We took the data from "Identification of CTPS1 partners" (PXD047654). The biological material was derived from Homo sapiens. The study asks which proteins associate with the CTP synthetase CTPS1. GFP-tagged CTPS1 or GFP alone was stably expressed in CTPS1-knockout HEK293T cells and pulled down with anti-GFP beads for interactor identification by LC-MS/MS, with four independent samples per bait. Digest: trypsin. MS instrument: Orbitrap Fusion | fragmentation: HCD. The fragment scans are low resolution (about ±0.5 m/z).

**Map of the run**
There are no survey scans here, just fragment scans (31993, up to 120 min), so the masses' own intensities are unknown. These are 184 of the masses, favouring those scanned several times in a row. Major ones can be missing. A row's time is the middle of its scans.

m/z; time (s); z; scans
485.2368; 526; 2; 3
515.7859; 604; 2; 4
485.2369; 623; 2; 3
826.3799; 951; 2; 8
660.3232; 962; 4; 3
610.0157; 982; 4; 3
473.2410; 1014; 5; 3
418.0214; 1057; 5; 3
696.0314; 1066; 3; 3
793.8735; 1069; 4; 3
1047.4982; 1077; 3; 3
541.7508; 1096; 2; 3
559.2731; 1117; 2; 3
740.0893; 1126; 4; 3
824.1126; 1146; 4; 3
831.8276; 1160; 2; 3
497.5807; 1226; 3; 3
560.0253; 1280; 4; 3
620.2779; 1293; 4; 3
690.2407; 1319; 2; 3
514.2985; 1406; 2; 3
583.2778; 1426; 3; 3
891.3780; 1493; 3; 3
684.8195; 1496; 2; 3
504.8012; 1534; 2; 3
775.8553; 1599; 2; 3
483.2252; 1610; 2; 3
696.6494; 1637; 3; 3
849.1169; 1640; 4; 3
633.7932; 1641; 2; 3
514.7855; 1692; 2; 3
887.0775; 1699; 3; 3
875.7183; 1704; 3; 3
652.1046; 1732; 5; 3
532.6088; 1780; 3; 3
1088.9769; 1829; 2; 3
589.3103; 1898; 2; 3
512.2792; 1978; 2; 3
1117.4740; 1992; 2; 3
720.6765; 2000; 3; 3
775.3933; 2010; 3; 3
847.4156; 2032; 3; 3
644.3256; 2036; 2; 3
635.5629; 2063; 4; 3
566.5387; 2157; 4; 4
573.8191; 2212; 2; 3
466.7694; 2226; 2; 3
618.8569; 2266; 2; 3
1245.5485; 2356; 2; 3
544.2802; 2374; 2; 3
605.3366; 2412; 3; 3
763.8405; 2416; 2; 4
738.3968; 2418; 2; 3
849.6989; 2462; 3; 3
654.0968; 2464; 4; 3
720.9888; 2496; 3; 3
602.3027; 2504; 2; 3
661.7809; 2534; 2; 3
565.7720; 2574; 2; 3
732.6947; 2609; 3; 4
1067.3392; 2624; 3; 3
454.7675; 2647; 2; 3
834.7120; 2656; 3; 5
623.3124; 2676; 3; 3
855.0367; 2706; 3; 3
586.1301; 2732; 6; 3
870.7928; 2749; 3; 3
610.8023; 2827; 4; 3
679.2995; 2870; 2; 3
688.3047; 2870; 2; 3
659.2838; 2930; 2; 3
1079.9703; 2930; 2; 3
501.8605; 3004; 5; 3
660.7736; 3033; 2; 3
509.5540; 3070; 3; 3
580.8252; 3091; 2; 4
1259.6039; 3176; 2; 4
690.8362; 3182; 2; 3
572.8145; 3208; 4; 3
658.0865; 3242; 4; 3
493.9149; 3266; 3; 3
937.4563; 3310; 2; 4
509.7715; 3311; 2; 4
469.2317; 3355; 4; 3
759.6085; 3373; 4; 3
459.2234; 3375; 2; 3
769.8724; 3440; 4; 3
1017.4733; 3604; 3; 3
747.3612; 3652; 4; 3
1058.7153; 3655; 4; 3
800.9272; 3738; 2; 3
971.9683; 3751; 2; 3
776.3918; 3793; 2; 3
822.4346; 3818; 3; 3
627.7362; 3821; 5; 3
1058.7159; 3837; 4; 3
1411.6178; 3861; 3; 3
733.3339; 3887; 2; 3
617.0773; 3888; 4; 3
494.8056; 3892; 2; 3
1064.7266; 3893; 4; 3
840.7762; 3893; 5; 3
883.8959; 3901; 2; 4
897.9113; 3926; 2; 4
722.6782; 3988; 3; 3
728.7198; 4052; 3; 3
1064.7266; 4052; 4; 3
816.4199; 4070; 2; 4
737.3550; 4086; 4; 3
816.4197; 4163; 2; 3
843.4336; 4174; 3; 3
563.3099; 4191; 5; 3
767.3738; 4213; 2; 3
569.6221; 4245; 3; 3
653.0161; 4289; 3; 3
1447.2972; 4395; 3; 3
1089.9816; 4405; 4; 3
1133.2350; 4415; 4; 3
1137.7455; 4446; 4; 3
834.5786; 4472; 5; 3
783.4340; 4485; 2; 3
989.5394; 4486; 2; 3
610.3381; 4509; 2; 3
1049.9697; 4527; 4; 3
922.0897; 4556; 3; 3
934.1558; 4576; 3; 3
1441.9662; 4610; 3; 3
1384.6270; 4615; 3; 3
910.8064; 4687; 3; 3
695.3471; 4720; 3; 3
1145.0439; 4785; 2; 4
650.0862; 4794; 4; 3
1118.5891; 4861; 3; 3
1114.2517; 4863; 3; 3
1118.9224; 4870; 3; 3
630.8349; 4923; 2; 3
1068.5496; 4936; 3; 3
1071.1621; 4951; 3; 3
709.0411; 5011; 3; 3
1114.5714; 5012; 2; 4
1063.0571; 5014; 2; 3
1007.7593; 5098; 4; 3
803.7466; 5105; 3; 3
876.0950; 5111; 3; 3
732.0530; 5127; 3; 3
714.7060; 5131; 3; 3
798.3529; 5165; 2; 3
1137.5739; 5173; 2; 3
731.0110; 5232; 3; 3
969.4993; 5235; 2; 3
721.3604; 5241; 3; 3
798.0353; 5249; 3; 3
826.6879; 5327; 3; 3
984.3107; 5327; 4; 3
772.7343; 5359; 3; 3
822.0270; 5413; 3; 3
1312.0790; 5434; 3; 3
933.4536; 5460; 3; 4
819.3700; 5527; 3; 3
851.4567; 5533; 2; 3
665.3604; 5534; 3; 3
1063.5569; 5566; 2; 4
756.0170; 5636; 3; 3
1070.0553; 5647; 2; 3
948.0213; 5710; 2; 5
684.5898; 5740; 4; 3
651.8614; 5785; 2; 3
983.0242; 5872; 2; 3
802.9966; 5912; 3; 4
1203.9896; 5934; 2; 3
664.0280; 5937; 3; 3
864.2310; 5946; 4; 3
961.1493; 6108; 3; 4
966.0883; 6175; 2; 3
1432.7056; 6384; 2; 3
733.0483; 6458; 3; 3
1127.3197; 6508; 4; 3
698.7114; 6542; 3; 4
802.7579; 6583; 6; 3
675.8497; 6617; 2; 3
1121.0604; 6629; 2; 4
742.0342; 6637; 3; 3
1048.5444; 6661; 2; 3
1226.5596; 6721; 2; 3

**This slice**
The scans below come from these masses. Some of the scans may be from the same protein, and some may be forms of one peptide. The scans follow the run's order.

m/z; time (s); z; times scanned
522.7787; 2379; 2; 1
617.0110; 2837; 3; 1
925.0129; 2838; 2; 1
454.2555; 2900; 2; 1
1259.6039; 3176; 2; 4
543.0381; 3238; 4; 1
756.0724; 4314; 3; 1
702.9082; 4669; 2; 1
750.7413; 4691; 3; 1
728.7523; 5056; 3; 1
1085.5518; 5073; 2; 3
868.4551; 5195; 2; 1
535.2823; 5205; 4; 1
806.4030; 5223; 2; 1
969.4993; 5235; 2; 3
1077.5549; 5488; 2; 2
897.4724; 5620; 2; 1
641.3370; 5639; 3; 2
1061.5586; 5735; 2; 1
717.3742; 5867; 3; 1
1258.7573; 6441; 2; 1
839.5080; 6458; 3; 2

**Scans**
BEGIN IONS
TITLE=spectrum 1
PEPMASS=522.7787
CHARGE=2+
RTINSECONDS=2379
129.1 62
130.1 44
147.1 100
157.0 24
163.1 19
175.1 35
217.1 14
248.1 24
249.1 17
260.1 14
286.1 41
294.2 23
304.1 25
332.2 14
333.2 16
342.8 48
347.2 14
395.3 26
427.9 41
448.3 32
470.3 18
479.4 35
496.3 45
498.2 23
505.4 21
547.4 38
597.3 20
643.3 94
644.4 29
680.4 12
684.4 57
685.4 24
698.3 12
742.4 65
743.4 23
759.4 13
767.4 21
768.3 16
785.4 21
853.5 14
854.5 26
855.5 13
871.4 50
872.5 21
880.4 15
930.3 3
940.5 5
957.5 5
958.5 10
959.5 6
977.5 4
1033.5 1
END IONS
Peaks accounted for: y1-H2O = 129.1 | y1 = 147.1 | a2 = 163.1 | b3 = 248.1 | y2 = 260.1 | a4 = 333.2 | y6++ = 342.8 | y3 = 347.2 | y8++ = 427.9 | y4 = 448.3 | a5 or y9-H2O++ = 470.3 | y9++ = 479.4 | b5 = 498.2 | y5 = 547.4 | b6 = 597.3 | b7-H2O = 680.4 | y6 = 684.4 | y6 isotope = 685.4 | b7 = 698.3 | b8-H2O = 767.4 | b8 = 785.4 | y8 = 854.5 | y8 isotope = 855.5 | b9-H2O = 880.4 | y9-NH3 = 940.5 | y9 = 957.5
Proposed peptides:
* SCGLHVTSIK, confident

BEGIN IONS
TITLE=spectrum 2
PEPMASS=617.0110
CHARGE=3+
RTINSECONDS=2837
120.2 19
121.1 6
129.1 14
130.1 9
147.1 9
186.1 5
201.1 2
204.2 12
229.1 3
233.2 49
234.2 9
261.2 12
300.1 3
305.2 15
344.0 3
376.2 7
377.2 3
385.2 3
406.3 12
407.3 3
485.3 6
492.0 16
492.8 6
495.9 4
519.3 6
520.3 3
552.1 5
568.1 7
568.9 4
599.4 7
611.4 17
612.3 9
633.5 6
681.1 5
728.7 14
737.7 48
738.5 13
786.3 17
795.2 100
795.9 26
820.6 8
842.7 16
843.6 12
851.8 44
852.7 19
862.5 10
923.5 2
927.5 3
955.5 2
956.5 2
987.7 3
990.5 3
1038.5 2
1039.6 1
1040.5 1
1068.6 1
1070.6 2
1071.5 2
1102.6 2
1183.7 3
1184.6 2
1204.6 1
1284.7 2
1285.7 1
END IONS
Peaks accounted for: y1-H2O = 129.1 | y1 = 147.1 | y2-H2O = 186.1 | y2 = 204.2 | a2 = 233.2 | b2 = 261.2 | y3 = 305.2 | b3 = 376.2 | y4 = 406.3 | y4 isotope = 407.3 | b8-H2O++ = 485.3 | y13+++ = 492.0 | y9++ = 495.9 | y5 = 519.3 | b9++ = 552.1 | precursor-H2O+++ = 611.4 | y6 = 633.5 | y12++ = 681.1 | y13-H2O++ = 728.7 | y13++ = 737.7 | y14++ = 795.2 | y15++ = 851.8 | y8 = 862.5 | b8 = 987.7 | y9 = 990.5 | b9 = 1102.6 | y11 = 1204.6
Proposed peptides:
* FLDIRLTKDNNLTTGK, confident

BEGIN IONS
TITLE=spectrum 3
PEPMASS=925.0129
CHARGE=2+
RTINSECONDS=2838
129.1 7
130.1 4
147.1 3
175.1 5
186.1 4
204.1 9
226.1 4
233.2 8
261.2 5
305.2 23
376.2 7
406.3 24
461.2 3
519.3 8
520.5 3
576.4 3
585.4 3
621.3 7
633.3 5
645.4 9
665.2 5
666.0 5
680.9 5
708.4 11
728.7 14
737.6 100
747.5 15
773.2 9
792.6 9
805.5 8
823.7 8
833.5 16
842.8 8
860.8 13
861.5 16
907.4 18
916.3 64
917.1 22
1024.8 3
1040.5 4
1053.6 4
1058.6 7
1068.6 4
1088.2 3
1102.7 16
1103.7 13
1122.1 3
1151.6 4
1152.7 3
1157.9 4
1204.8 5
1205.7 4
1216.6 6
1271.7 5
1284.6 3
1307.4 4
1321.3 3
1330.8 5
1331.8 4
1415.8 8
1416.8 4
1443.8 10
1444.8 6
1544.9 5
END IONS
The same neutral mass as scan 2, at another charge and at about the same time. Shared peaks include that scan's y2, y3, y4, y5, y6, y11, y12++ and y13++.
Peaks accounted for: y1-H2O = 129.1 | y1 = 147.1 | y2-H2O = 186.1 | y2 = 204.1 | a2 = 233.2 | b2 = 261.2 | y3 = 305.2 | b3 = 376.2 | y4 = 406.3 | a4 = 461.2 | y5 = 519.3 | y5 isotope = 520.5 | y6 = 633.3 | b5 = 645.4 | y12++ = 680.9 | y13-H2O++ = 728.7 | y13++ = 737.6 | y7 = 747.5 | b13++ = 773.2 | b14++ = 823.7 | precursor-H2O++ = 916.3 | b9 = 1102.7 | b9 isotope = 1103.7 | y11 = 1204.8 | y11 isotope = 1205.7 | b10 = 1216.6 | b11 = 1330.8 | b11 isotope = 1331.8 | a12 = 1415.8 | b12 = 1443.8 | b12 isotope = 1444.8 | b13 = 1544.9
Proposed peptides:
* FLDIRLTKDNNLTTGK, confident

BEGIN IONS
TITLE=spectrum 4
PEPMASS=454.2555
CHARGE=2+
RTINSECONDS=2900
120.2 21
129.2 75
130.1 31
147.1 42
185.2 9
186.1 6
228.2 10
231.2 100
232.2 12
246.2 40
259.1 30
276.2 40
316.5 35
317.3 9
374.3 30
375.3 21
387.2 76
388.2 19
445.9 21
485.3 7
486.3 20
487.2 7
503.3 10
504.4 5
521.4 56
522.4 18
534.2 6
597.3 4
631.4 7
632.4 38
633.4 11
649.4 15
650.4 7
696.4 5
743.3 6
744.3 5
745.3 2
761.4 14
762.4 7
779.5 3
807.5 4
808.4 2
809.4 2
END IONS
Peaks accounted for: F immonium = 120.2 | y1-H2O = 129.2 | y1 = 147.1 | y2-H2O = 228.2 | a2 = 231.2 | y2 = 246.2 | b2 = 259.1 | y3 = 374.3 | b3 = 387.2 | b3 isotope = 388.2 | y4-H2O = 503.3 | y4 = 521.4 | y4 isotope = 522.4 | b4 = 534.2 | y5-H2O = 631.4 | y5-NH3 = 632.4 | y5-NH3 isotope = 633.4 | y5 = 649.4 | y5 isotope = 650.4 | b6-H2O = 743.3 | b6 = 761.4 | b6 isotope = 762.4 | y6-NH3 = 779.5
Proposed peptides:
* (-17.03)-QFQFKVK, confident

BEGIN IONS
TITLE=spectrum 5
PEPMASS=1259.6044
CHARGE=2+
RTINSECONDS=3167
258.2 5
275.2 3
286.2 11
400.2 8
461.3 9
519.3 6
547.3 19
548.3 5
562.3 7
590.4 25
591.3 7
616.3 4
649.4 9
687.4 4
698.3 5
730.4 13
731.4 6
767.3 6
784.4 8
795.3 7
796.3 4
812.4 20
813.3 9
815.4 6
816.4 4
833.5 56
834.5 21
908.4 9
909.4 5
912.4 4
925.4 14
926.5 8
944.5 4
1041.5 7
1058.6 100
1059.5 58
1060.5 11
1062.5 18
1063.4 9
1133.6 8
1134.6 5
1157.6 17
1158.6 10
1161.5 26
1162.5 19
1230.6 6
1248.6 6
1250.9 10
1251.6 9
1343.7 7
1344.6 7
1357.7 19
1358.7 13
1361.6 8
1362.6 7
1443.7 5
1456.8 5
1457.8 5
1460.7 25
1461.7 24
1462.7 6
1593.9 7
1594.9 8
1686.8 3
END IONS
Peaks accounted for: y2 = 275.2 | b2 = 286.2 | b3 = 400.2 | y4 = 461.3 | a4 = 519.3 | b4 = 547.3 | b4 isotope = 548.3 | y5 = 562.3 | y6 = 649.4 | b5 = 698.3 | a6 = 784.4 | b6-NH3 = 795.3 | b6-NH3 isotope = 796.3 | b6 = 812.4 | b6 isotope = 813.3 | y8-H2O = 815.4 | y8 = 833.5 | y8 isotope = 834.5 | b7-NH3 = 908.4 | b7-NH3 isotope = 909.4 | b7 = 925.4 | b7 isotope = 926.5 | y9-NH3 = 944.5 | y10-NH3 = 1041.5 | y10 = 1058.6 | y10 isotope = 1059.5 | b8 = 1062.5 | b8 isotope = 1063.4 | a9 = 1133.6 | y11 = 1157.6 | y11 isotope = 1158.6 | b9 = 1161.5 | b9 isotope = 1162.5 | b10-H2O = 1230.6 | b10 = 1248.6 | precursor-H2O++ = 1250.9 | b11-H2O = 1343.7 | y13 = 1357.7 | y13 isotope = 1358.7 | b11 = 1361.6 | b11 isotope = 1362.6 | b12-NH3 = 1443.7 | y14 = 1456.8 | y14 isotope = 1457.8 | b12 = 1460.7 | b12 isotope = 1461.7 | y15 = 1593.9 | y15 isotope = 1594.9
Proposed peptides:
* RENFC(+47.98)NIHVSLVPQPSSTGEQK, fairly confident

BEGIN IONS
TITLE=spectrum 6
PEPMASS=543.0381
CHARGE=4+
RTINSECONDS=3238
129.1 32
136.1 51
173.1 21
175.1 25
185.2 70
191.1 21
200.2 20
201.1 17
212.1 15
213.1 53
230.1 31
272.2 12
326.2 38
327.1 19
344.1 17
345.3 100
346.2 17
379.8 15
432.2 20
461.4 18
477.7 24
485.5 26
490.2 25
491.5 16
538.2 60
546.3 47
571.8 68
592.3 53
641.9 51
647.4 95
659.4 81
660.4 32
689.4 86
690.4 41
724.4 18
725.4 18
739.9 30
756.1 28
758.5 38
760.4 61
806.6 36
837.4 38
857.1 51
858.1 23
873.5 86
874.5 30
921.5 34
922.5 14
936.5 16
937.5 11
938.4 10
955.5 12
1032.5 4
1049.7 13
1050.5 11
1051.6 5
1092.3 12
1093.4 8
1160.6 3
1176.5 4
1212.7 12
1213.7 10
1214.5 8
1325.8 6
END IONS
Peaks accounted for: Y immonium = 136.1 | y1 = 175.1 | b2-H2O = 212.1 | b2 = 230.1 | b3 = 344.1 | y6++ = 379.8 | y3 = 432.2 | y7++ = 461.4 | y11+++ = 485.5 | y4 = 546.3 | y14+++ = 571.8 | y16+++ = 647.4 | y5 = 659.4 | y5 isotope = 660.4 | y12++ or b13++ = 756.1 | y6 = 758.5 | y13++ = 806.6 | y14++ = 857.1 | y7 = 921.5 | y7 isotope = 922.5 | y8-NH3 = 1032.5 | y8 = 1049.7 | y8 isotope = 1050.5 | y9 = 1212.7 | y9 isotope = 1213.7 | y10 = 1325.8
Proposed peptides:
* DNNLTTGKIYQYVINKER, confident

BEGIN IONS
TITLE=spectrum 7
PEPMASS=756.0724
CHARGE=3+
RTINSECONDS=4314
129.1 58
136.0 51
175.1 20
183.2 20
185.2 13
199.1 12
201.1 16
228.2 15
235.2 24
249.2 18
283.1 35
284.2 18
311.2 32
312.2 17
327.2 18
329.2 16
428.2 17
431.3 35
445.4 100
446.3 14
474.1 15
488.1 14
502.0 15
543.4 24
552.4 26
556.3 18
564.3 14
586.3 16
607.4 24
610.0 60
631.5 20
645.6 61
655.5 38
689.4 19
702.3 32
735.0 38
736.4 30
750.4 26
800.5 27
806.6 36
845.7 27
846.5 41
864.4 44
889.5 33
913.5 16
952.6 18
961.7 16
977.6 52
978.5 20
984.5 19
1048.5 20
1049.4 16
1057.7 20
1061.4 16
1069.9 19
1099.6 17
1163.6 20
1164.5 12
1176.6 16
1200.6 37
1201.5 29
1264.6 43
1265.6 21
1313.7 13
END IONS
Peaks accounted for: y1 = 175.1 | b3-H2O = 311.2 | b3 = 329.2 | b8++ = 445.4 | b9++ = 502.0 | b10-H2O++ = 543.4 | b10++ = 552.4 | b5 = 556.3 | y4 = 607.4 | b11++ = 610.0 | b12++ = 645.6 | b6 = 655.5 | y11++ = 689.4 | b13++ = 702.3 | y5 = 736.4 | precursor-H2O+++ = 750.4 | y13++ = 806.6 | y6 = 864.4 | b8 = 889.5 | y7 = 977.6 | y7 isotope = 978.5 | y8 = 1048.5 | y8 isotope = 1049.4 | y18++ = 1069.9 | y9 = 1163.6 | y9 isotope = 1164.5 | y10 = 1264.6 | y10 isotope = 1265.6
Proposed peptides:
* KTVQVVPHITDAIQEWVM(+15.99)R, confident

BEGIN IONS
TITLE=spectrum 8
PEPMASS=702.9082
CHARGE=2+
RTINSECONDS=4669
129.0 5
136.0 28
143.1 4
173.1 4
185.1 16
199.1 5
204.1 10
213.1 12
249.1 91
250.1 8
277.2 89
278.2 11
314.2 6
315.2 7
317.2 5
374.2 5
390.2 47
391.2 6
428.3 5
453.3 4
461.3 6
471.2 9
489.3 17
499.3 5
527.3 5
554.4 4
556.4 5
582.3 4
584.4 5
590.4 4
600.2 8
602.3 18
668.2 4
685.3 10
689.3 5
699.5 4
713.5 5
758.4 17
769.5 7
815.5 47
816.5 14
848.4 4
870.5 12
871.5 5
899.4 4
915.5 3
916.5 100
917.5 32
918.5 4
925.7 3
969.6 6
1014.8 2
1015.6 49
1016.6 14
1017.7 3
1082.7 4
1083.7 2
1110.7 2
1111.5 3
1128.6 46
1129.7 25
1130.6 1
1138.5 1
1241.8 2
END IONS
Peaks accounted for: y2 = 204.1 | a2 = 249.1 | b2 = 277.2 | y3 = 317.2 | y4 = 374.2 | b3 = 390.2 | b3 isotope = 391.2 | a4 = 461.3 | y5-H2O or b4-H2O = 471.2 | y5 or b4 = 489.3 | y11-H2O++ = 499.3 | y6-H2O = 584.4 | b5 = 590.4 | y6 = 602.3 | y8 = 758.4 | y9 = 815.5 | y9 isotope = 816.5 | y10-NH3 = 899.4 | y10 = 916.5 | y10 isotope = 917.5 | y11 = 1015.6 | y11 isotope = 1016.6 | y12-H2O = 1110.7 | y12-NH3 = 1111.5 | y12 = 1128.6 | y12 isotope = 1129.7 | y13 = 1241.8
Proposed peptides:
* YILVTGGVIS(+27.99)GIGK, fairly confident

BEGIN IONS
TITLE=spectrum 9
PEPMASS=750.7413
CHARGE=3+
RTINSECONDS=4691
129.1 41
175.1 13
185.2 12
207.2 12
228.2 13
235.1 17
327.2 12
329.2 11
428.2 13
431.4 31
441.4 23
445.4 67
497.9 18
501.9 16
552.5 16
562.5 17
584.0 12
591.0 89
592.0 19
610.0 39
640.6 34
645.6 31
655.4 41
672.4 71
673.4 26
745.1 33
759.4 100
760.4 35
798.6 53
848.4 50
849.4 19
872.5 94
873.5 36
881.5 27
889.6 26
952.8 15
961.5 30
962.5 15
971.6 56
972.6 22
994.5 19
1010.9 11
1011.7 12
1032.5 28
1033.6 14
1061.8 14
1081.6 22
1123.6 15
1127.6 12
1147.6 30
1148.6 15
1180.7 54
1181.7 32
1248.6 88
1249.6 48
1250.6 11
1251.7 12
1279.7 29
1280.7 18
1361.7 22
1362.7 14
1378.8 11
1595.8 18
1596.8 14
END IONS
Against scan 7, the neutral mass is about 15.99 Da lighter. Recurring here: scan 7's b6, b8, b8++, b9++, b10++, b11++, b12++ and y1. Moved by the same mass, divided by the ion's charge: that scan's y6 to 848.4, y8 to 1032.5, y9 to 1147.6, y10 to 1248.6, y13++ to 798.6.
Peaks accounted for: y1 = 175.1 | b3 = 329.2 | b8++ = 445.4 | b9++ = 501.9 | b10++ = 552.5 | b11++ = 610.0 | b12++ = 645.6 | b6 = 655.4 | precursor-H2O+++ = 745.1 | y13++ = 798.6 | y6 = 848.4 | y6 isotope = 849.4 | b8-NH3 = 872.5 | b8-NH3 isotope = 873.5 | b8 = 889.6 | y7 or y16++ = 961.5 | y17++ = 1010.9 | y8 = 1032.5 | y8 isotope = 1033.6 | y18++ = 1061.8 | y9 = 1147.6 | y9 isotope = 1148.6 | y10 = 1248.6 | y10 isotope = 1249.6 | y11 = 1361.7 | y11 isotope = 1362.7 | y13 = 1595.8 | y13 isotope = 1596.8
Proposed peptides:
* KTVQVVPHITDAIQEWVMR, confident

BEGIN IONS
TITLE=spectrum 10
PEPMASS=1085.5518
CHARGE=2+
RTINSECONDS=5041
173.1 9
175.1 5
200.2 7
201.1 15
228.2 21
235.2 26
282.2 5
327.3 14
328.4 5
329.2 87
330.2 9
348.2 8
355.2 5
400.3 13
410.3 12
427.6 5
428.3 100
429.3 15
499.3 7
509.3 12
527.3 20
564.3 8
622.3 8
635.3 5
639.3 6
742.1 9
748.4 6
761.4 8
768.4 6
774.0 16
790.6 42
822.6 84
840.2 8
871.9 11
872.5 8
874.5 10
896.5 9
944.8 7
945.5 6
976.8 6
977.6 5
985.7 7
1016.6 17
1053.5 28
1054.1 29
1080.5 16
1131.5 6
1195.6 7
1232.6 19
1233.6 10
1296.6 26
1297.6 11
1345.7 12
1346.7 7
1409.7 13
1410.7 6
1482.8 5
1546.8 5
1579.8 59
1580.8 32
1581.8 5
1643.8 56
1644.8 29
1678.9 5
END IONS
Peaks accounted for: a2 = 173.1 | y1 = 175.1 | b2 = 201.1 | b3 = 329.2 | a4 = 400.3 | b4-H2O = 410.3 | b4 = 428.3 | b4 isotope = 429.3 | a5 = 499.3 | b5-H2O = 509.3 | b5 = 527.3 | y4-NH3 = 622.3 | y4 = 639.3 | b7 = 761.4 | y5 = 768.4 | y12++ = 774.0 | y13++ = 822.6 | y14++ = 871.9 | b8 = 874.5 | y6 = 896.5 | y16++ = 985.7 | y8 = 1080.5 | y9 = 1195.6 | y10 = 1296.6 | y10 isotope = 1297.6 | y11 = 1409.7 | y11 isotope = 1410.7 | y12 = 1546.8 | y13 = 1643.8 | y13 isotope = 1644.8
Proposed peptides:
* TVQVVPHITDAIQEW(+31.99)VM(+15.99)R, fairly confident

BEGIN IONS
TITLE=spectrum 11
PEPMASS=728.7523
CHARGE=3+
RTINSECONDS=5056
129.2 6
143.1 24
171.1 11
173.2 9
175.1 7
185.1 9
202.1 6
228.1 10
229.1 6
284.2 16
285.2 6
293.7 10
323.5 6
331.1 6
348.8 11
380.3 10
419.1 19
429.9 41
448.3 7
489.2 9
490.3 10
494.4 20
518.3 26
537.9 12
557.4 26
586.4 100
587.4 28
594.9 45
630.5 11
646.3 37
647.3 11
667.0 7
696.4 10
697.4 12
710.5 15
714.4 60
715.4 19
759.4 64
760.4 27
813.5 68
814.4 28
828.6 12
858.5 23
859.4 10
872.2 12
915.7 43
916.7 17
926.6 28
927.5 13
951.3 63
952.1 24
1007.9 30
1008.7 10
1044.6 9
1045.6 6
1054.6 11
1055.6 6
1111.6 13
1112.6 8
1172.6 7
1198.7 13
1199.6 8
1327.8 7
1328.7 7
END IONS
Peaks accounted for: y1-H2O = 129.2 | a2 = 143.1 | b2 = 171.1 | b3 = 284.2 | y4 = 448.3 | y11++ = 586.4 | y16++ = 828.6 | y17++ = 872.2 | y18++ = 915.7 | y19++ = 951.3 | y20++ = 1007.9 | y10 = 1044.6 | y10 isotope = 1045.6 | y11 = 1172.6
Proposed peptides:
* GIIASSVGTILKSCGLHVTSIK, fairly confident

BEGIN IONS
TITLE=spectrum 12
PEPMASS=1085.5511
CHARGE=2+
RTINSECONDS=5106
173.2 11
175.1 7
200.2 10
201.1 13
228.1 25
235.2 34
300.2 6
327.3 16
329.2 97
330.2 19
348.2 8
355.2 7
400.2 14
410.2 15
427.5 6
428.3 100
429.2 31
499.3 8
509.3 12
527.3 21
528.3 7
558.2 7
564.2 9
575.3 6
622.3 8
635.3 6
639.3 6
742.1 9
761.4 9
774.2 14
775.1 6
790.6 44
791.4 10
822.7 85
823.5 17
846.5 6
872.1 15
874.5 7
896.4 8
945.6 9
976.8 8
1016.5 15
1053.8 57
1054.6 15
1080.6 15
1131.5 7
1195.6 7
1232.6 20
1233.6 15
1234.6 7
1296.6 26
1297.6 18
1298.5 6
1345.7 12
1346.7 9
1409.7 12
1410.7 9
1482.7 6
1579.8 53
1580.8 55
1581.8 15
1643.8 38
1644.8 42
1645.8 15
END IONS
Same precursor as scan 10. Shared peaks include scan 10's y8, y9, y10, y11, y12++, y13, y13++ and y14++.
Peaks accounted for: a2 = 173.2 | y1 = 175.1 | b2 = 201.1 | b3 = 329.2 | a4 = 400.2 | b4-H2O = 410.2 | b4 = 428.3 | b4 isotope = 429.2 | a5 = 499.3 | b5-H2O = 509.3 | b5 = 527.3 | b5 isotope = 528.3 | y4-NH3 = 622.3 | y4 = 639.3 | b7 = 761.4 | y12++ = 774.2 | y13++ = 822.7 | a8 = 846.5 | y14++ = 872.1 | b8 = 874.5 | y6 = 896.4 | y8 = 1080.6 | y9 = 1195.6 | y10 = 1296.6 | y10 isotope = 1297.6 | y11 = 1409.7 | y11 isotope = 1410.7 | y13 = 1643.8 | y13 isotope = 1644.8
Proposed peptides:
* TVQVVPHITDAIQEW(+31.99)VM(+15.99)R, fairly confident

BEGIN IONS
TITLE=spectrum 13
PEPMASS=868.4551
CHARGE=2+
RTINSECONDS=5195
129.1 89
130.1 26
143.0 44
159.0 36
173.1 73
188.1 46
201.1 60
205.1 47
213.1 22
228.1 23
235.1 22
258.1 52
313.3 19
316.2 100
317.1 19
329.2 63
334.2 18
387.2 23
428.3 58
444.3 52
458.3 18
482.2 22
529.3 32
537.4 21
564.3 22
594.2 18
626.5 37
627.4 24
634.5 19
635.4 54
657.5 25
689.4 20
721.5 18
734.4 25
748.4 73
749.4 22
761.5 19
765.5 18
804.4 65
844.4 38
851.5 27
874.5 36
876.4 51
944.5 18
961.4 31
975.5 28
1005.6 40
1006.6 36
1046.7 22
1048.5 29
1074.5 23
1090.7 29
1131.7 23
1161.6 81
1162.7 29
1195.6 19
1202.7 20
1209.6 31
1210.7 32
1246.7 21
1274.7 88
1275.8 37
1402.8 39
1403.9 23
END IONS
Compared with scan 12, this peptide measures about 434.19 Da lighter. Shared peaks include that scan's b2, b3, b4 and b8. Shifted by that mass: that scan's y4 to 205.1 (y1 here), y11 to 975.5 (y8 here), y13 to 1209.6 (y10 here).
Peaks accounted for: W immonium = 159.0 | a2 = 173.1 | b2 = 201.1 | y1 = 205.1 | b3 = 329.2 | y2 = 334.2 | b4 = 428.3 | b7 or y6 = 761.5 | b8 = 874.5 | y8 = 975.5 | b10 = 1090.7 | b11 = 1161.6 | b11 isotope = 1162.7 | y10 = 1209.6 | b12 = 1274.7 | b12 isotope = 1275.8 | b13 = 1402.8 | b13 isotope = 1403.9
Proposed peptides:
* TVQVVPHITDAIQEW, confident

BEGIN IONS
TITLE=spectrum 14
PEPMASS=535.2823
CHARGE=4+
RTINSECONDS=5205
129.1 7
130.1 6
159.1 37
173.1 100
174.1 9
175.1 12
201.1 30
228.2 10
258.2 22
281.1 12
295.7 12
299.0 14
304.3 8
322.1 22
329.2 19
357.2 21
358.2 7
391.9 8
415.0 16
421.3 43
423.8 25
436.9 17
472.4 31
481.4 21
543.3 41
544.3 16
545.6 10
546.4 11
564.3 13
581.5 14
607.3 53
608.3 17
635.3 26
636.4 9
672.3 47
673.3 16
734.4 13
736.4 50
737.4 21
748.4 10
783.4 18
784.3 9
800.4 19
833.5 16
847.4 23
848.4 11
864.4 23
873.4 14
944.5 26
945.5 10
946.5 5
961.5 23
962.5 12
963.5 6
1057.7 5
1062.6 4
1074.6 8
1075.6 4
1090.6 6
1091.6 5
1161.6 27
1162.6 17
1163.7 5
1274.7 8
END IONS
Compared with scan 12, this peptide measures about 31.99 Da lighter. The peaks in common include that scan's b2, b3 and y1. Shifted by that mass: that scan's y4 to 607.3, y6 to 864.4.
Peaks accounted for: W immonium = 159.1 | a2 = 173.1 | y1 = 175.1 | b2 = 201.1 | y2 = 322.1 | b3 = 329.2 | y3 = 421.3 | b11++ = 581.5 | y4 = 607.3 | y4 isotope = 608.3 | y5 = 736.4 | y5 isotope = 737.4 | y6 = 864.4 | a10 = 1062.6 | b10 = 1090.6 | b11 = 1161.6 | b11 isotope = 1162.6 | b12 = 1274.7
Proposed peptides:
* TVQVVPHITDAIQEWVM(+15.99)R, confident

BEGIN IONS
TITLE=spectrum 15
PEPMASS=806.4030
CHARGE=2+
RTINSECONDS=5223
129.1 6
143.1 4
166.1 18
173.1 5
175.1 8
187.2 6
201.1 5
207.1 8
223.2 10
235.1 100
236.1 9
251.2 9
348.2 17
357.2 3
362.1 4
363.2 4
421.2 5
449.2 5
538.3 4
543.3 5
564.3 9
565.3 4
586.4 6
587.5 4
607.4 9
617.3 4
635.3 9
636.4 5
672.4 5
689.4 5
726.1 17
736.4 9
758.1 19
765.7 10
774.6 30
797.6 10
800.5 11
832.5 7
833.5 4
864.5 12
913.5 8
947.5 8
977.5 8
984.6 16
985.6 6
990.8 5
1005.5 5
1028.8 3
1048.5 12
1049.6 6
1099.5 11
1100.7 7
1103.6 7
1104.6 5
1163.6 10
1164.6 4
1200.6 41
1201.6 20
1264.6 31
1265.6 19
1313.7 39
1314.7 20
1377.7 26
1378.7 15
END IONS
Against scan 14, the neutral mass is about 526.31 Da lighter. Shared peaks include that scan's y1, y3, y4, y5 and y6. Moved by the same mass: scan 14's b10 to 564.3 (b5 here), b11 to 635.3 (b6 here).
Peaks accounted for: y1 = 175.1 | a2 = 207.1 | b2 = 235.1 | b3 = 348.2 | y3 = 421.2 | b4 = 449.2 | b5 = 564.3 | b5 isotope = 565.3 | y4 = 607.4 | b6-H2O = 617.3 | b6 = 635.3 | b6 isotope = 636.4 | y11++ = 689.4 | y5 = 736.4 | y12++ = 758.1 | precursor-H2O++ = 797.6 | y6 = 864.5 | y7 = 977.5 | b9 = 1005.5 | y8 = 1048.5 | y8 isotope = 1049.6 | y9 = 1163.6 | y9 isotope = 1164.6 | y10 = 1264.6 | y10 isotope = 1265.6 | y11 = 1377.7 | y11 isotope = 1378.7
Proposed peptides:
* PHITDAIQEWVM(+15.99)R, confident

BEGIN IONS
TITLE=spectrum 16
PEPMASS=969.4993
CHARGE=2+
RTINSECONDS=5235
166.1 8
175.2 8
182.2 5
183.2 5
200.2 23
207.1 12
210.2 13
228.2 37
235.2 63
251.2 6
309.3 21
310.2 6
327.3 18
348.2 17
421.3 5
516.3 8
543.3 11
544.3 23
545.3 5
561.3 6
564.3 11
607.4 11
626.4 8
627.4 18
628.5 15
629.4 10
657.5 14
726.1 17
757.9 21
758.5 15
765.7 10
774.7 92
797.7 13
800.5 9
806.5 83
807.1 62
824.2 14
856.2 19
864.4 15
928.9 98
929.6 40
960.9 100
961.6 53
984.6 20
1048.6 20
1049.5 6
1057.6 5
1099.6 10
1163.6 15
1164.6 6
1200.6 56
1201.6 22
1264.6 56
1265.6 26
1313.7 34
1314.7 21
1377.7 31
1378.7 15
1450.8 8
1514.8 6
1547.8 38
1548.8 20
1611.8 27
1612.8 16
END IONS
Against scan 14, the neutral mass is about 200.12 Da lighter. Shared peaks include scan 14's y1, y3, y4 and y6. Shifted by that mass: that scan's b11 to 961.6 (b9 here).
Peaks accounted for: y1 = 175.2 | a2 = 200.2 | b2-H2O = 210.2 | b2 = 228.2 | b3-H2O = 309.3 | b3 = 327.3 | y3 = 421.3 | b5-H2O = 543.3 | b5-NH3 = 544.3 | b5-NH3 isotope = 545.3 | b5 = 561.3 | y4 = 607.4 | b6-NH3 = 657.5 | y12++ = 757.9 | b7-NH3 = 758.5 | y13-H2O++ = 797.7 | y13++ = 806.5 | y14++ = 856.2 | y6 = 864.4 | precursor-H2O++ = 960.9 | b9 = 961.6 | y8 = 1048.6 | y8 isotope = 1049.5 | b10-NH3 = 1057.6 | y9 = 1163.6 | y9 isotope = 1164.6 | y10 = 1264.6 | y10 isotope = 1265.6 | b12-H2O = 1313.7 | y11 = 1377.7 | y11 isotope = 1378.7 | y12 = 1514.8 | y13 = 1611.8 | y13 isotope = 1612.8
Proposed peptides:
* QVVPHITDAIQEWVM(+15.99)R, confident

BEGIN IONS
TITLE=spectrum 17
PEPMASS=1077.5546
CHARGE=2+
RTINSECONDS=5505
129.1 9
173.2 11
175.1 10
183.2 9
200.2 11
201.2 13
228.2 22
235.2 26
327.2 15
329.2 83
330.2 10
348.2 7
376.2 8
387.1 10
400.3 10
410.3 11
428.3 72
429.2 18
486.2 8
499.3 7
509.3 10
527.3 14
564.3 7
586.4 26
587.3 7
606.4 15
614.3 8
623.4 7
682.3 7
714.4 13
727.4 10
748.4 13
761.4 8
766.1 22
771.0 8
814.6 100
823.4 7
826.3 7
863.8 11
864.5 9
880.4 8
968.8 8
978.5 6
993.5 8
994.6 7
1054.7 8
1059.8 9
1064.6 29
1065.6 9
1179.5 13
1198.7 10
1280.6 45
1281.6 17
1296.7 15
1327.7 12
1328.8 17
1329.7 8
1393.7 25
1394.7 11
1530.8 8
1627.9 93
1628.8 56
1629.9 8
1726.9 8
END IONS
Compared with scan 12, this peptide measures about 15.99 Da lighter. Recurring here: scan 12's b2, b3, b4, b5, b7 and y1. Moved by the same mass: that scan's y4 to 623.4, y6 to 880.4, y8 to 1064.6, y9 to 1179.5, y10 to 1280.6.
Peaks accounted for: a2 = 173.2 | y1 = 175.1 | b2-H2O = 183.2 | b2 = 201.2 | b3 = 329.2 | y3-H2O = 387.1 | a4 = 400.3 | b4-H2O = 410.3 | b4 = 428.3 | b4 isotope = 429.2 | a5 = 499.3 | b5-H2O = 509.3 | b5 = 527.3 | b6-H2O = 606.4 | y4 = 623.4 | b7 = 761.4 | y12++ = 766.1 | y13++ = 814.6 | y6 = 880.4 | y7 = 993.5 | y8 = 1064.6 | y8 isotope = 1065.6 | y9 = 1179.5 | y10 = 1280.6 | y10 isotope = 1281.6 | y11 = 1393.7 | y11 isotope = 1394.7 | y12 = 1530.8 | y13 = 1627.9 | y13 isotope = 1628.8 | y14 = 1726.9
Proposed peptides:
* TVQVVPHITDAIQEW(+31.99)VMR, tentative
* TVQVVPHITDAIQEWVM(+31.99)R, doubtful
These differ only in where the modification sits.

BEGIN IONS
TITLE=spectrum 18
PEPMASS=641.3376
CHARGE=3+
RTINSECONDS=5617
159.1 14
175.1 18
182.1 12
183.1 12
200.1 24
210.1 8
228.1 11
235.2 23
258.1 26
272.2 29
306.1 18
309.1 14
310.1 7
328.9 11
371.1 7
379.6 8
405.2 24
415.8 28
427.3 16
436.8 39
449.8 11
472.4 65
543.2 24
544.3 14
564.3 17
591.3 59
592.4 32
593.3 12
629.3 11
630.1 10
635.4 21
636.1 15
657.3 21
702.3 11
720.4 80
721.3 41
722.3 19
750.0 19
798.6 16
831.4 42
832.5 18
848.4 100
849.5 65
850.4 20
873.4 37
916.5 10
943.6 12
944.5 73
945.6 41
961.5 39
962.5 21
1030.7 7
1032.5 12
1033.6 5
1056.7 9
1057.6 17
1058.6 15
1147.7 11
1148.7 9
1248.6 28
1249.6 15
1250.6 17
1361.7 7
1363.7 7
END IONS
Relative to scan 16, this peptide measures about 15.99 Da lighter. The peaks in common include scan 16's b2 and y1. Moved by the same mass: scan 16's y3 to 405.2, y4 to 591.3, y6 to 848.4, y8 to 1032.5, y9 to 1147.7.
Peaks accounted for: W immonium = 159.1 | y1 = 175.1 | a2 = 200.1 | b2-H2O = 210.1 | b2 = 228.1 | y2 = 306.1 | b3-H2O = 309.1 | y3 = 405.2 | b8-H2O++ = 436.8 | b9-H2O++ = 472.4 | y4 = 591.3 | precursor-H2O+++ = 635.4 | b6-NH3 or b12-H2O++ = 657.3 | y5-H2O = 702.3 | y5 = 720.4 | y5 isotope = 721.3 | y12++ = 750.0 | y13++ = 798.6 | y6-NH3 = 831.4 | y6-NH3 isotope = 832.5 | y6 = 848.4 | y6 isotope = 849.5 | y7-NH3 = 944.5 | y7-NH3 isotope = 945.6 | y7 or b9 = 961.5 | y8 = 1032.5 | y8 isotope = 1033.6 | y9 = 1147.7 | y9 isotope = 1148.7 | y10 = 1248.6 | y10 isotope = 1249.6 | y11 = 1361.7
Proposed peptides:
* QVVPHITDAIQEWVMR, confident

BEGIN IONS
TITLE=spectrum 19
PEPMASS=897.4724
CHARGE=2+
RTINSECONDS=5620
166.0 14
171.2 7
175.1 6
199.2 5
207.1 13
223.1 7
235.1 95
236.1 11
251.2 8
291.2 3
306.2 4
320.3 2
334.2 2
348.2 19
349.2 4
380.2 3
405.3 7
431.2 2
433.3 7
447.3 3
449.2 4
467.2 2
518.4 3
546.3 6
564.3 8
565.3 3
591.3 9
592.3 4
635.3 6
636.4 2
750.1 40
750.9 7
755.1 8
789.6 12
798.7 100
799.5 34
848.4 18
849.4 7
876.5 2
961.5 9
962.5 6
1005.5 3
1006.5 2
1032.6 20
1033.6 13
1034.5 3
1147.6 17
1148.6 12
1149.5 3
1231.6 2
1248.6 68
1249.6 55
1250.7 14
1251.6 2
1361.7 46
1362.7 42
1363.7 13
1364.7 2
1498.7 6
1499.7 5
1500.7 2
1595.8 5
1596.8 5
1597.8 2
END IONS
Against scan 18, the neutral mass is about 128.06 Da lighter. The peaks in common include that scan's y4, y6, y8, y9, y10, y11, y12++ and y13++.
Peaks accounted for: a2 = 171.2 | y1 = 175.1 | b2 = 199.2 | y2 = 306.2 | b4 = 433.3 | a5 = 518.4 | b5 = 546.3 | y4 = 591.3 | y4 isotope = 592.3 | y12++ = 750.1 | y13-H2O++ = 789.6 | y13++ = 798.7 | y6 = 848.4 | y6 isotope = 849.4 | y7 = 961.5 | y7 isotope = 962.5 | y8 = 1032.6 | y8 isotope = 1033.6 | y9 = 1147.6 | y9 isotope = 1148.6 | y10-NH3 = 1231.6 | y10 = 1248.6 | y10 isotope = 1249.6 | y11 = 1361.7 | y11 isotope = 1362.7 | y12 = 1498.7 | y12 isotope = 1499.7 | y13 = 1595.8 | y13 isotope = 1596.8
Proposed peptides:
* VVPHITDAIQEWVMR, confident

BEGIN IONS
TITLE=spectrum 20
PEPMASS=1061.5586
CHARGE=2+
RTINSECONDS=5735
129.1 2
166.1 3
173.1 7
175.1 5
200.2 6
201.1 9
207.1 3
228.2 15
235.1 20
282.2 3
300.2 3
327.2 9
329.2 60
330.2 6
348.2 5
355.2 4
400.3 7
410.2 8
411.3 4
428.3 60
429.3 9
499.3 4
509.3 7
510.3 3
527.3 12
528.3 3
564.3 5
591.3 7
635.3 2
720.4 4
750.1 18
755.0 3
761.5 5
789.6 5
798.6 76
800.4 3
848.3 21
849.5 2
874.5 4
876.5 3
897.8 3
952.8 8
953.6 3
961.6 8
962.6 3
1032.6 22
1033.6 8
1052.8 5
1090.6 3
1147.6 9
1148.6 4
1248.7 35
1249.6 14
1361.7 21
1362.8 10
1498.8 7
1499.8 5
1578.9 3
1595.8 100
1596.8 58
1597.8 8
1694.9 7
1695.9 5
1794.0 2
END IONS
Compared with scan 14, the neutral mass is about 16.00 Da lighter. Shared peaks include scan 14's b2, b3, b10 and y1. Moved by the same mass: scan 14's y4 to 591.3, y5 to 720.4.
Peaks accounted for: a2 = 173.1 | y1 = 175.1 | b2 = 201.1 | b3 = 329.2 | a4 = 400.3 | b4-H2O = 410.2 | b4 = 428.3 | b4 isotope = 429.3 | a5 = 499.3 | b5-H2O = 509.3 | b5 = 527.3 | b5 isotope = 528.3 | y4 = 591.3 | y5 = 720.4 | y12++ = 750.1 | b7 = 761.5 | y13++ = 798.6 | y14++ or y6 = 848.3 | b8 = 874.5 | y7 or y16++ = 961.6 | y8 = 1032.6 | y8 isotope = 1033.6 | b10 = 1090.6 | y9 = 1147.6 | y9 isotope = 1148.6 | y10 = 1248.7 | y10 isotope = 1249.6 | y11 = 1361.7 | y11 isotope = 1362.8 | y12 = 1498.8 | y12 isotope = 1499.8 | y13-NH3 = 1578.9 | y13 = 1595.8 | y13 isotope = 1596.8 | y14 = 1694.9 | y14 isotope = 1695.9 | y15 = 1794.0
Proposed peptides:
* TVQVVPHITDAIQEWVMR, confident

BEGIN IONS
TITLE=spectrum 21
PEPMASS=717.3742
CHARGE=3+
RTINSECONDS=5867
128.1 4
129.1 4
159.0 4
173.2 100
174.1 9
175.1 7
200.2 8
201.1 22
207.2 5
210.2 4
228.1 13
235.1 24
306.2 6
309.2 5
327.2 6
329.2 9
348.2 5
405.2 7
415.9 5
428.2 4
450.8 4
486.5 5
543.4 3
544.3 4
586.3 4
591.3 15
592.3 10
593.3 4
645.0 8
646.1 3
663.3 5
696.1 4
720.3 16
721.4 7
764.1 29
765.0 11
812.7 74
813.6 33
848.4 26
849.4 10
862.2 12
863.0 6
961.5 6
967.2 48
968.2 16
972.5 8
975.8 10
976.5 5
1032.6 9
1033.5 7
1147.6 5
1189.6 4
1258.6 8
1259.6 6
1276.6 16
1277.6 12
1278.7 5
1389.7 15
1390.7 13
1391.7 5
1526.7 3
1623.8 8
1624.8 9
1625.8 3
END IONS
Compared with scan 20, the neutral mass is about 28.00 Da heavier. Shared peaks include scan 20's b2, b3, b4, y4, y5, y8 and y9. Shifted by that mass, divided by the ion's charge: that scan's y10 to 1276.6, y11 to 1389.7, y12 to 1526.7, y12++ to 764.1, y13 to 1623.8.
Peaks accounted for: W immonium = 159.0 | a2 = 173.2 | b2 = 201.1 | y2 = 306.2 | b3 = 329.2 | y3 = 405.2 | b4 = 428.2 | b11-H2O++ = 586.3 | y4 = 591.3 | y5 = 720.3 | y5 isotope = 721.4 | y12++ = 764.1 | y13++ = 812.7 | y6 = 848.4 | y6 isotope = 849.4 | y14++ = 862.2 | y7 = 961.5 | y16++ = 975.8 | y8 = 1032.6 | y8 isotope = 1033.5 | y9 = 1147.6 | b11 = 1189.6 | y10-H2O = 1258.6 | y10-H2O isotope = 1259.6 | y10 = 1276.6 | y10 isotope = 1277.6 | y11 = 1389.7 | y11 isotope = 1390.7 | y12 = 1526.7 | y13 = 1623.8 | y13 isotope = 1624.8
Proposed peptides:
* TVQVVPHIT(+27.99)DAIQEWVMR, fairly confident

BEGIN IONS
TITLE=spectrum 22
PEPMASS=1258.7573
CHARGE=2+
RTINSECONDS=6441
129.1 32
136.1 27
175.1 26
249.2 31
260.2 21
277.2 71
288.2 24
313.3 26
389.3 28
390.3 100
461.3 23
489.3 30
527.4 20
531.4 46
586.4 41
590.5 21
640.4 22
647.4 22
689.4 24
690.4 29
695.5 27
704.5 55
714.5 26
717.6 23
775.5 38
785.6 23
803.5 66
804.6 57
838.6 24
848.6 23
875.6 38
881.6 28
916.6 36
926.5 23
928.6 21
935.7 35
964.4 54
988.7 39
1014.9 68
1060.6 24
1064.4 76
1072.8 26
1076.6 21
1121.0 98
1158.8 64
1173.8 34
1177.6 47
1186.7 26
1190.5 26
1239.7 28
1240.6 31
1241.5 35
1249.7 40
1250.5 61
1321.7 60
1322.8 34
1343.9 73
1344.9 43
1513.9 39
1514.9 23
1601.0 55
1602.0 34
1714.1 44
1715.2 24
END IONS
Relative to scan 8, the neutral mass is about 1111.70 Da heavier. Recurring here: scan 8's b2, b3 and b5. Moved by the same mass: that scan's y6 to 1714.1 (y18 here).
Peaks accounted for: y1-H2O = 129.1 | a2 = 249.2 | y2 = 260.2 | b2 = 277.2 | b3 = 390.3 | a4 = 461.3 | b4 = 489.3 | y5 = 531.4 | b5 = 590.5 | b6 = 647.4 | b7 = 704.5 | y7 = 717.6 | b8-H2O = 785.6 | b8 = 803.5 | y8 = 804.6 | y9 = 875.6 | b9 = 916.6 | y20++ = 935.7 | y21++ = 964.4 | y10 = 988.7 | y22++ = 1014.9 | b11 = 1060.6 | y23++ = 1064.4 | b23++ = 1072.8 | y24++ = 1121.0 | y12 = 1158.8 | b12 = 1173.8 | y25++ = 1177.6 | precursor-H2O++ = 1249.7 | y14 = 1343.9 | y14 isotope = 1344.9 | y16 = 1513.9 | y16 isotope = 1514.9 | y17 = 1601.0 | y17 isotope = 1602.0 | y18 = 1714.1 | y18 isotope = 1715.2
Proposed peptides:
* YILVTGGVISGIGKGIIASSVGTILK, confident

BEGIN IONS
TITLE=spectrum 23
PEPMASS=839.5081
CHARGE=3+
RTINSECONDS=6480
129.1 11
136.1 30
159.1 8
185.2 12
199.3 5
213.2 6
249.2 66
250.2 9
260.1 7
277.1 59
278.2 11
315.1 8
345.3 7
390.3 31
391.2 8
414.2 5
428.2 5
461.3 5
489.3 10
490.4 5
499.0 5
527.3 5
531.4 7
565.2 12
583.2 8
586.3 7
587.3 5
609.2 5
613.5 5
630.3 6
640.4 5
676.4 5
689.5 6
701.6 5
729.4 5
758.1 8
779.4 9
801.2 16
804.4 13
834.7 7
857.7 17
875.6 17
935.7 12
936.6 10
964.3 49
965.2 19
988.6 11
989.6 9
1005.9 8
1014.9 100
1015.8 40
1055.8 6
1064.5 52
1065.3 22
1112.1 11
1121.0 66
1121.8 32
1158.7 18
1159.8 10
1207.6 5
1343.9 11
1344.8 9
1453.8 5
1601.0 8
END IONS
The same neutral mass as scan 22, at another charge. Recurring here: that scan's y12, y14, y17, y20++, y21++, y22++, y23++ and y24++.
Peaks accounted for: y1-H2O = 129.1 | Y immonium = 136.1 | a2 = 249.2 | y2 = 260.1 | b2 = 277.1 | b3 = 390.3 | b3 isotope = 391.2 | a4 = 461.3 | b4 = 489.3 | y5 = 531.4 | y6-NH3 = 613.5 | a7 = 676.4 | y17++ = 801.2 | y8 = 804.4 | y18++ = 857.7 | y9 = 875.6 | y20++ = 935.7 | y21++ = 964.3 | y10 = 988.6 | y10 isotope = 989.6 | y22-H2O++ = 1005.9 | y22++ = 1014.9 | y23++ = 1064.5 | y24++ = 1121.0 | y12 = 1158.7 | y12 isotope = 1159.8 | y14 = 1343.9 | y14 isotope = 1344.8 | y17 = 1601.0
Proposed peptides:
* YILVTGGVISGIGKGIIASSVGTILK, confident

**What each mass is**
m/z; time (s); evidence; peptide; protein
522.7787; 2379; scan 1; SCGLHVTSIK; CTPS1
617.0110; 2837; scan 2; FLDIRLTKDNNLTTGK; CTPS1
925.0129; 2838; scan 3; FLDIRLTKDNNLTTGK; CTPS1
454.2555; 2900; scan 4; (-17.03)-QFQFKVK; CTPS1
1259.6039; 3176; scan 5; RENFC(+47.98)NIHVSLVPQPSSTGEQK; CTPS1
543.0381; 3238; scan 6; DNNLTTGKIYQYVINKER; CTPS1
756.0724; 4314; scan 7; KTVQVVPHITDAIQEWVM(+15.99)R; CTPS1
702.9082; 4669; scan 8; YILVTGGVIS(+27.99)GIGK; CTPS1 (or a close relative)
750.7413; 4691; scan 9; KTVQVVPHITDAIQEWVMR; CTPS1
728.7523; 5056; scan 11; GIIASSVGTILKSCGLHVTSIK; CTPS1
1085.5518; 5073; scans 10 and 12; TVQVVPHITDAIQEW(+31.99)VM(+15.99)R; CTPS1
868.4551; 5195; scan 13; TVQVVPHITDAIQEW; CTPS1
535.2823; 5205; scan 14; TVQVVPHITDAIQEWVM(+15.99)R; CTPS1
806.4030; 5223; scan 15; PHITDAIQEWVM(+15.99)R; CTPS1
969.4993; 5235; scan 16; QVVPHITDAIQEWVM(+15.99)R; CTPS1
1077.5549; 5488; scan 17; TVQVVPHITDAIQEW(+31.99)VMR (site uncertain); CTPS1
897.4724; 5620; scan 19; VVPHITDAIQEWVMR; CTPS1
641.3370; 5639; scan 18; QVVPHITDAIQEWVMR; CTPS1
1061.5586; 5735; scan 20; TVQVVPHITDAIQEWVMR; CTPS1
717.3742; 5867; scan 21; TVQVVPHIT(+27.99)DAIQEWVMR; CTPS1
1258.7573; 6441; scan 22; YILVTGGVISGIGKGIIASSVGTILK; CTPS1
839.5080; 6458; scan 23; YILVTGGVISGIGKGIIASSVGTILK; CTPS1

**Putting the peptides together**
- Scans 1, 2, 3, 4, 5, 6, 7, 8, 9, 10, 11, 12, 13, 14, 15, 16, 17, 18, 19, 20, 21, 22 and 23: 14 peptides of CTP synthase 1 (CTPS1, P17812). These scans cover residues 3-38, 77-102, 109-127 and 165-193 of its 591 residues. 1 of the peptides could also come from a close relative.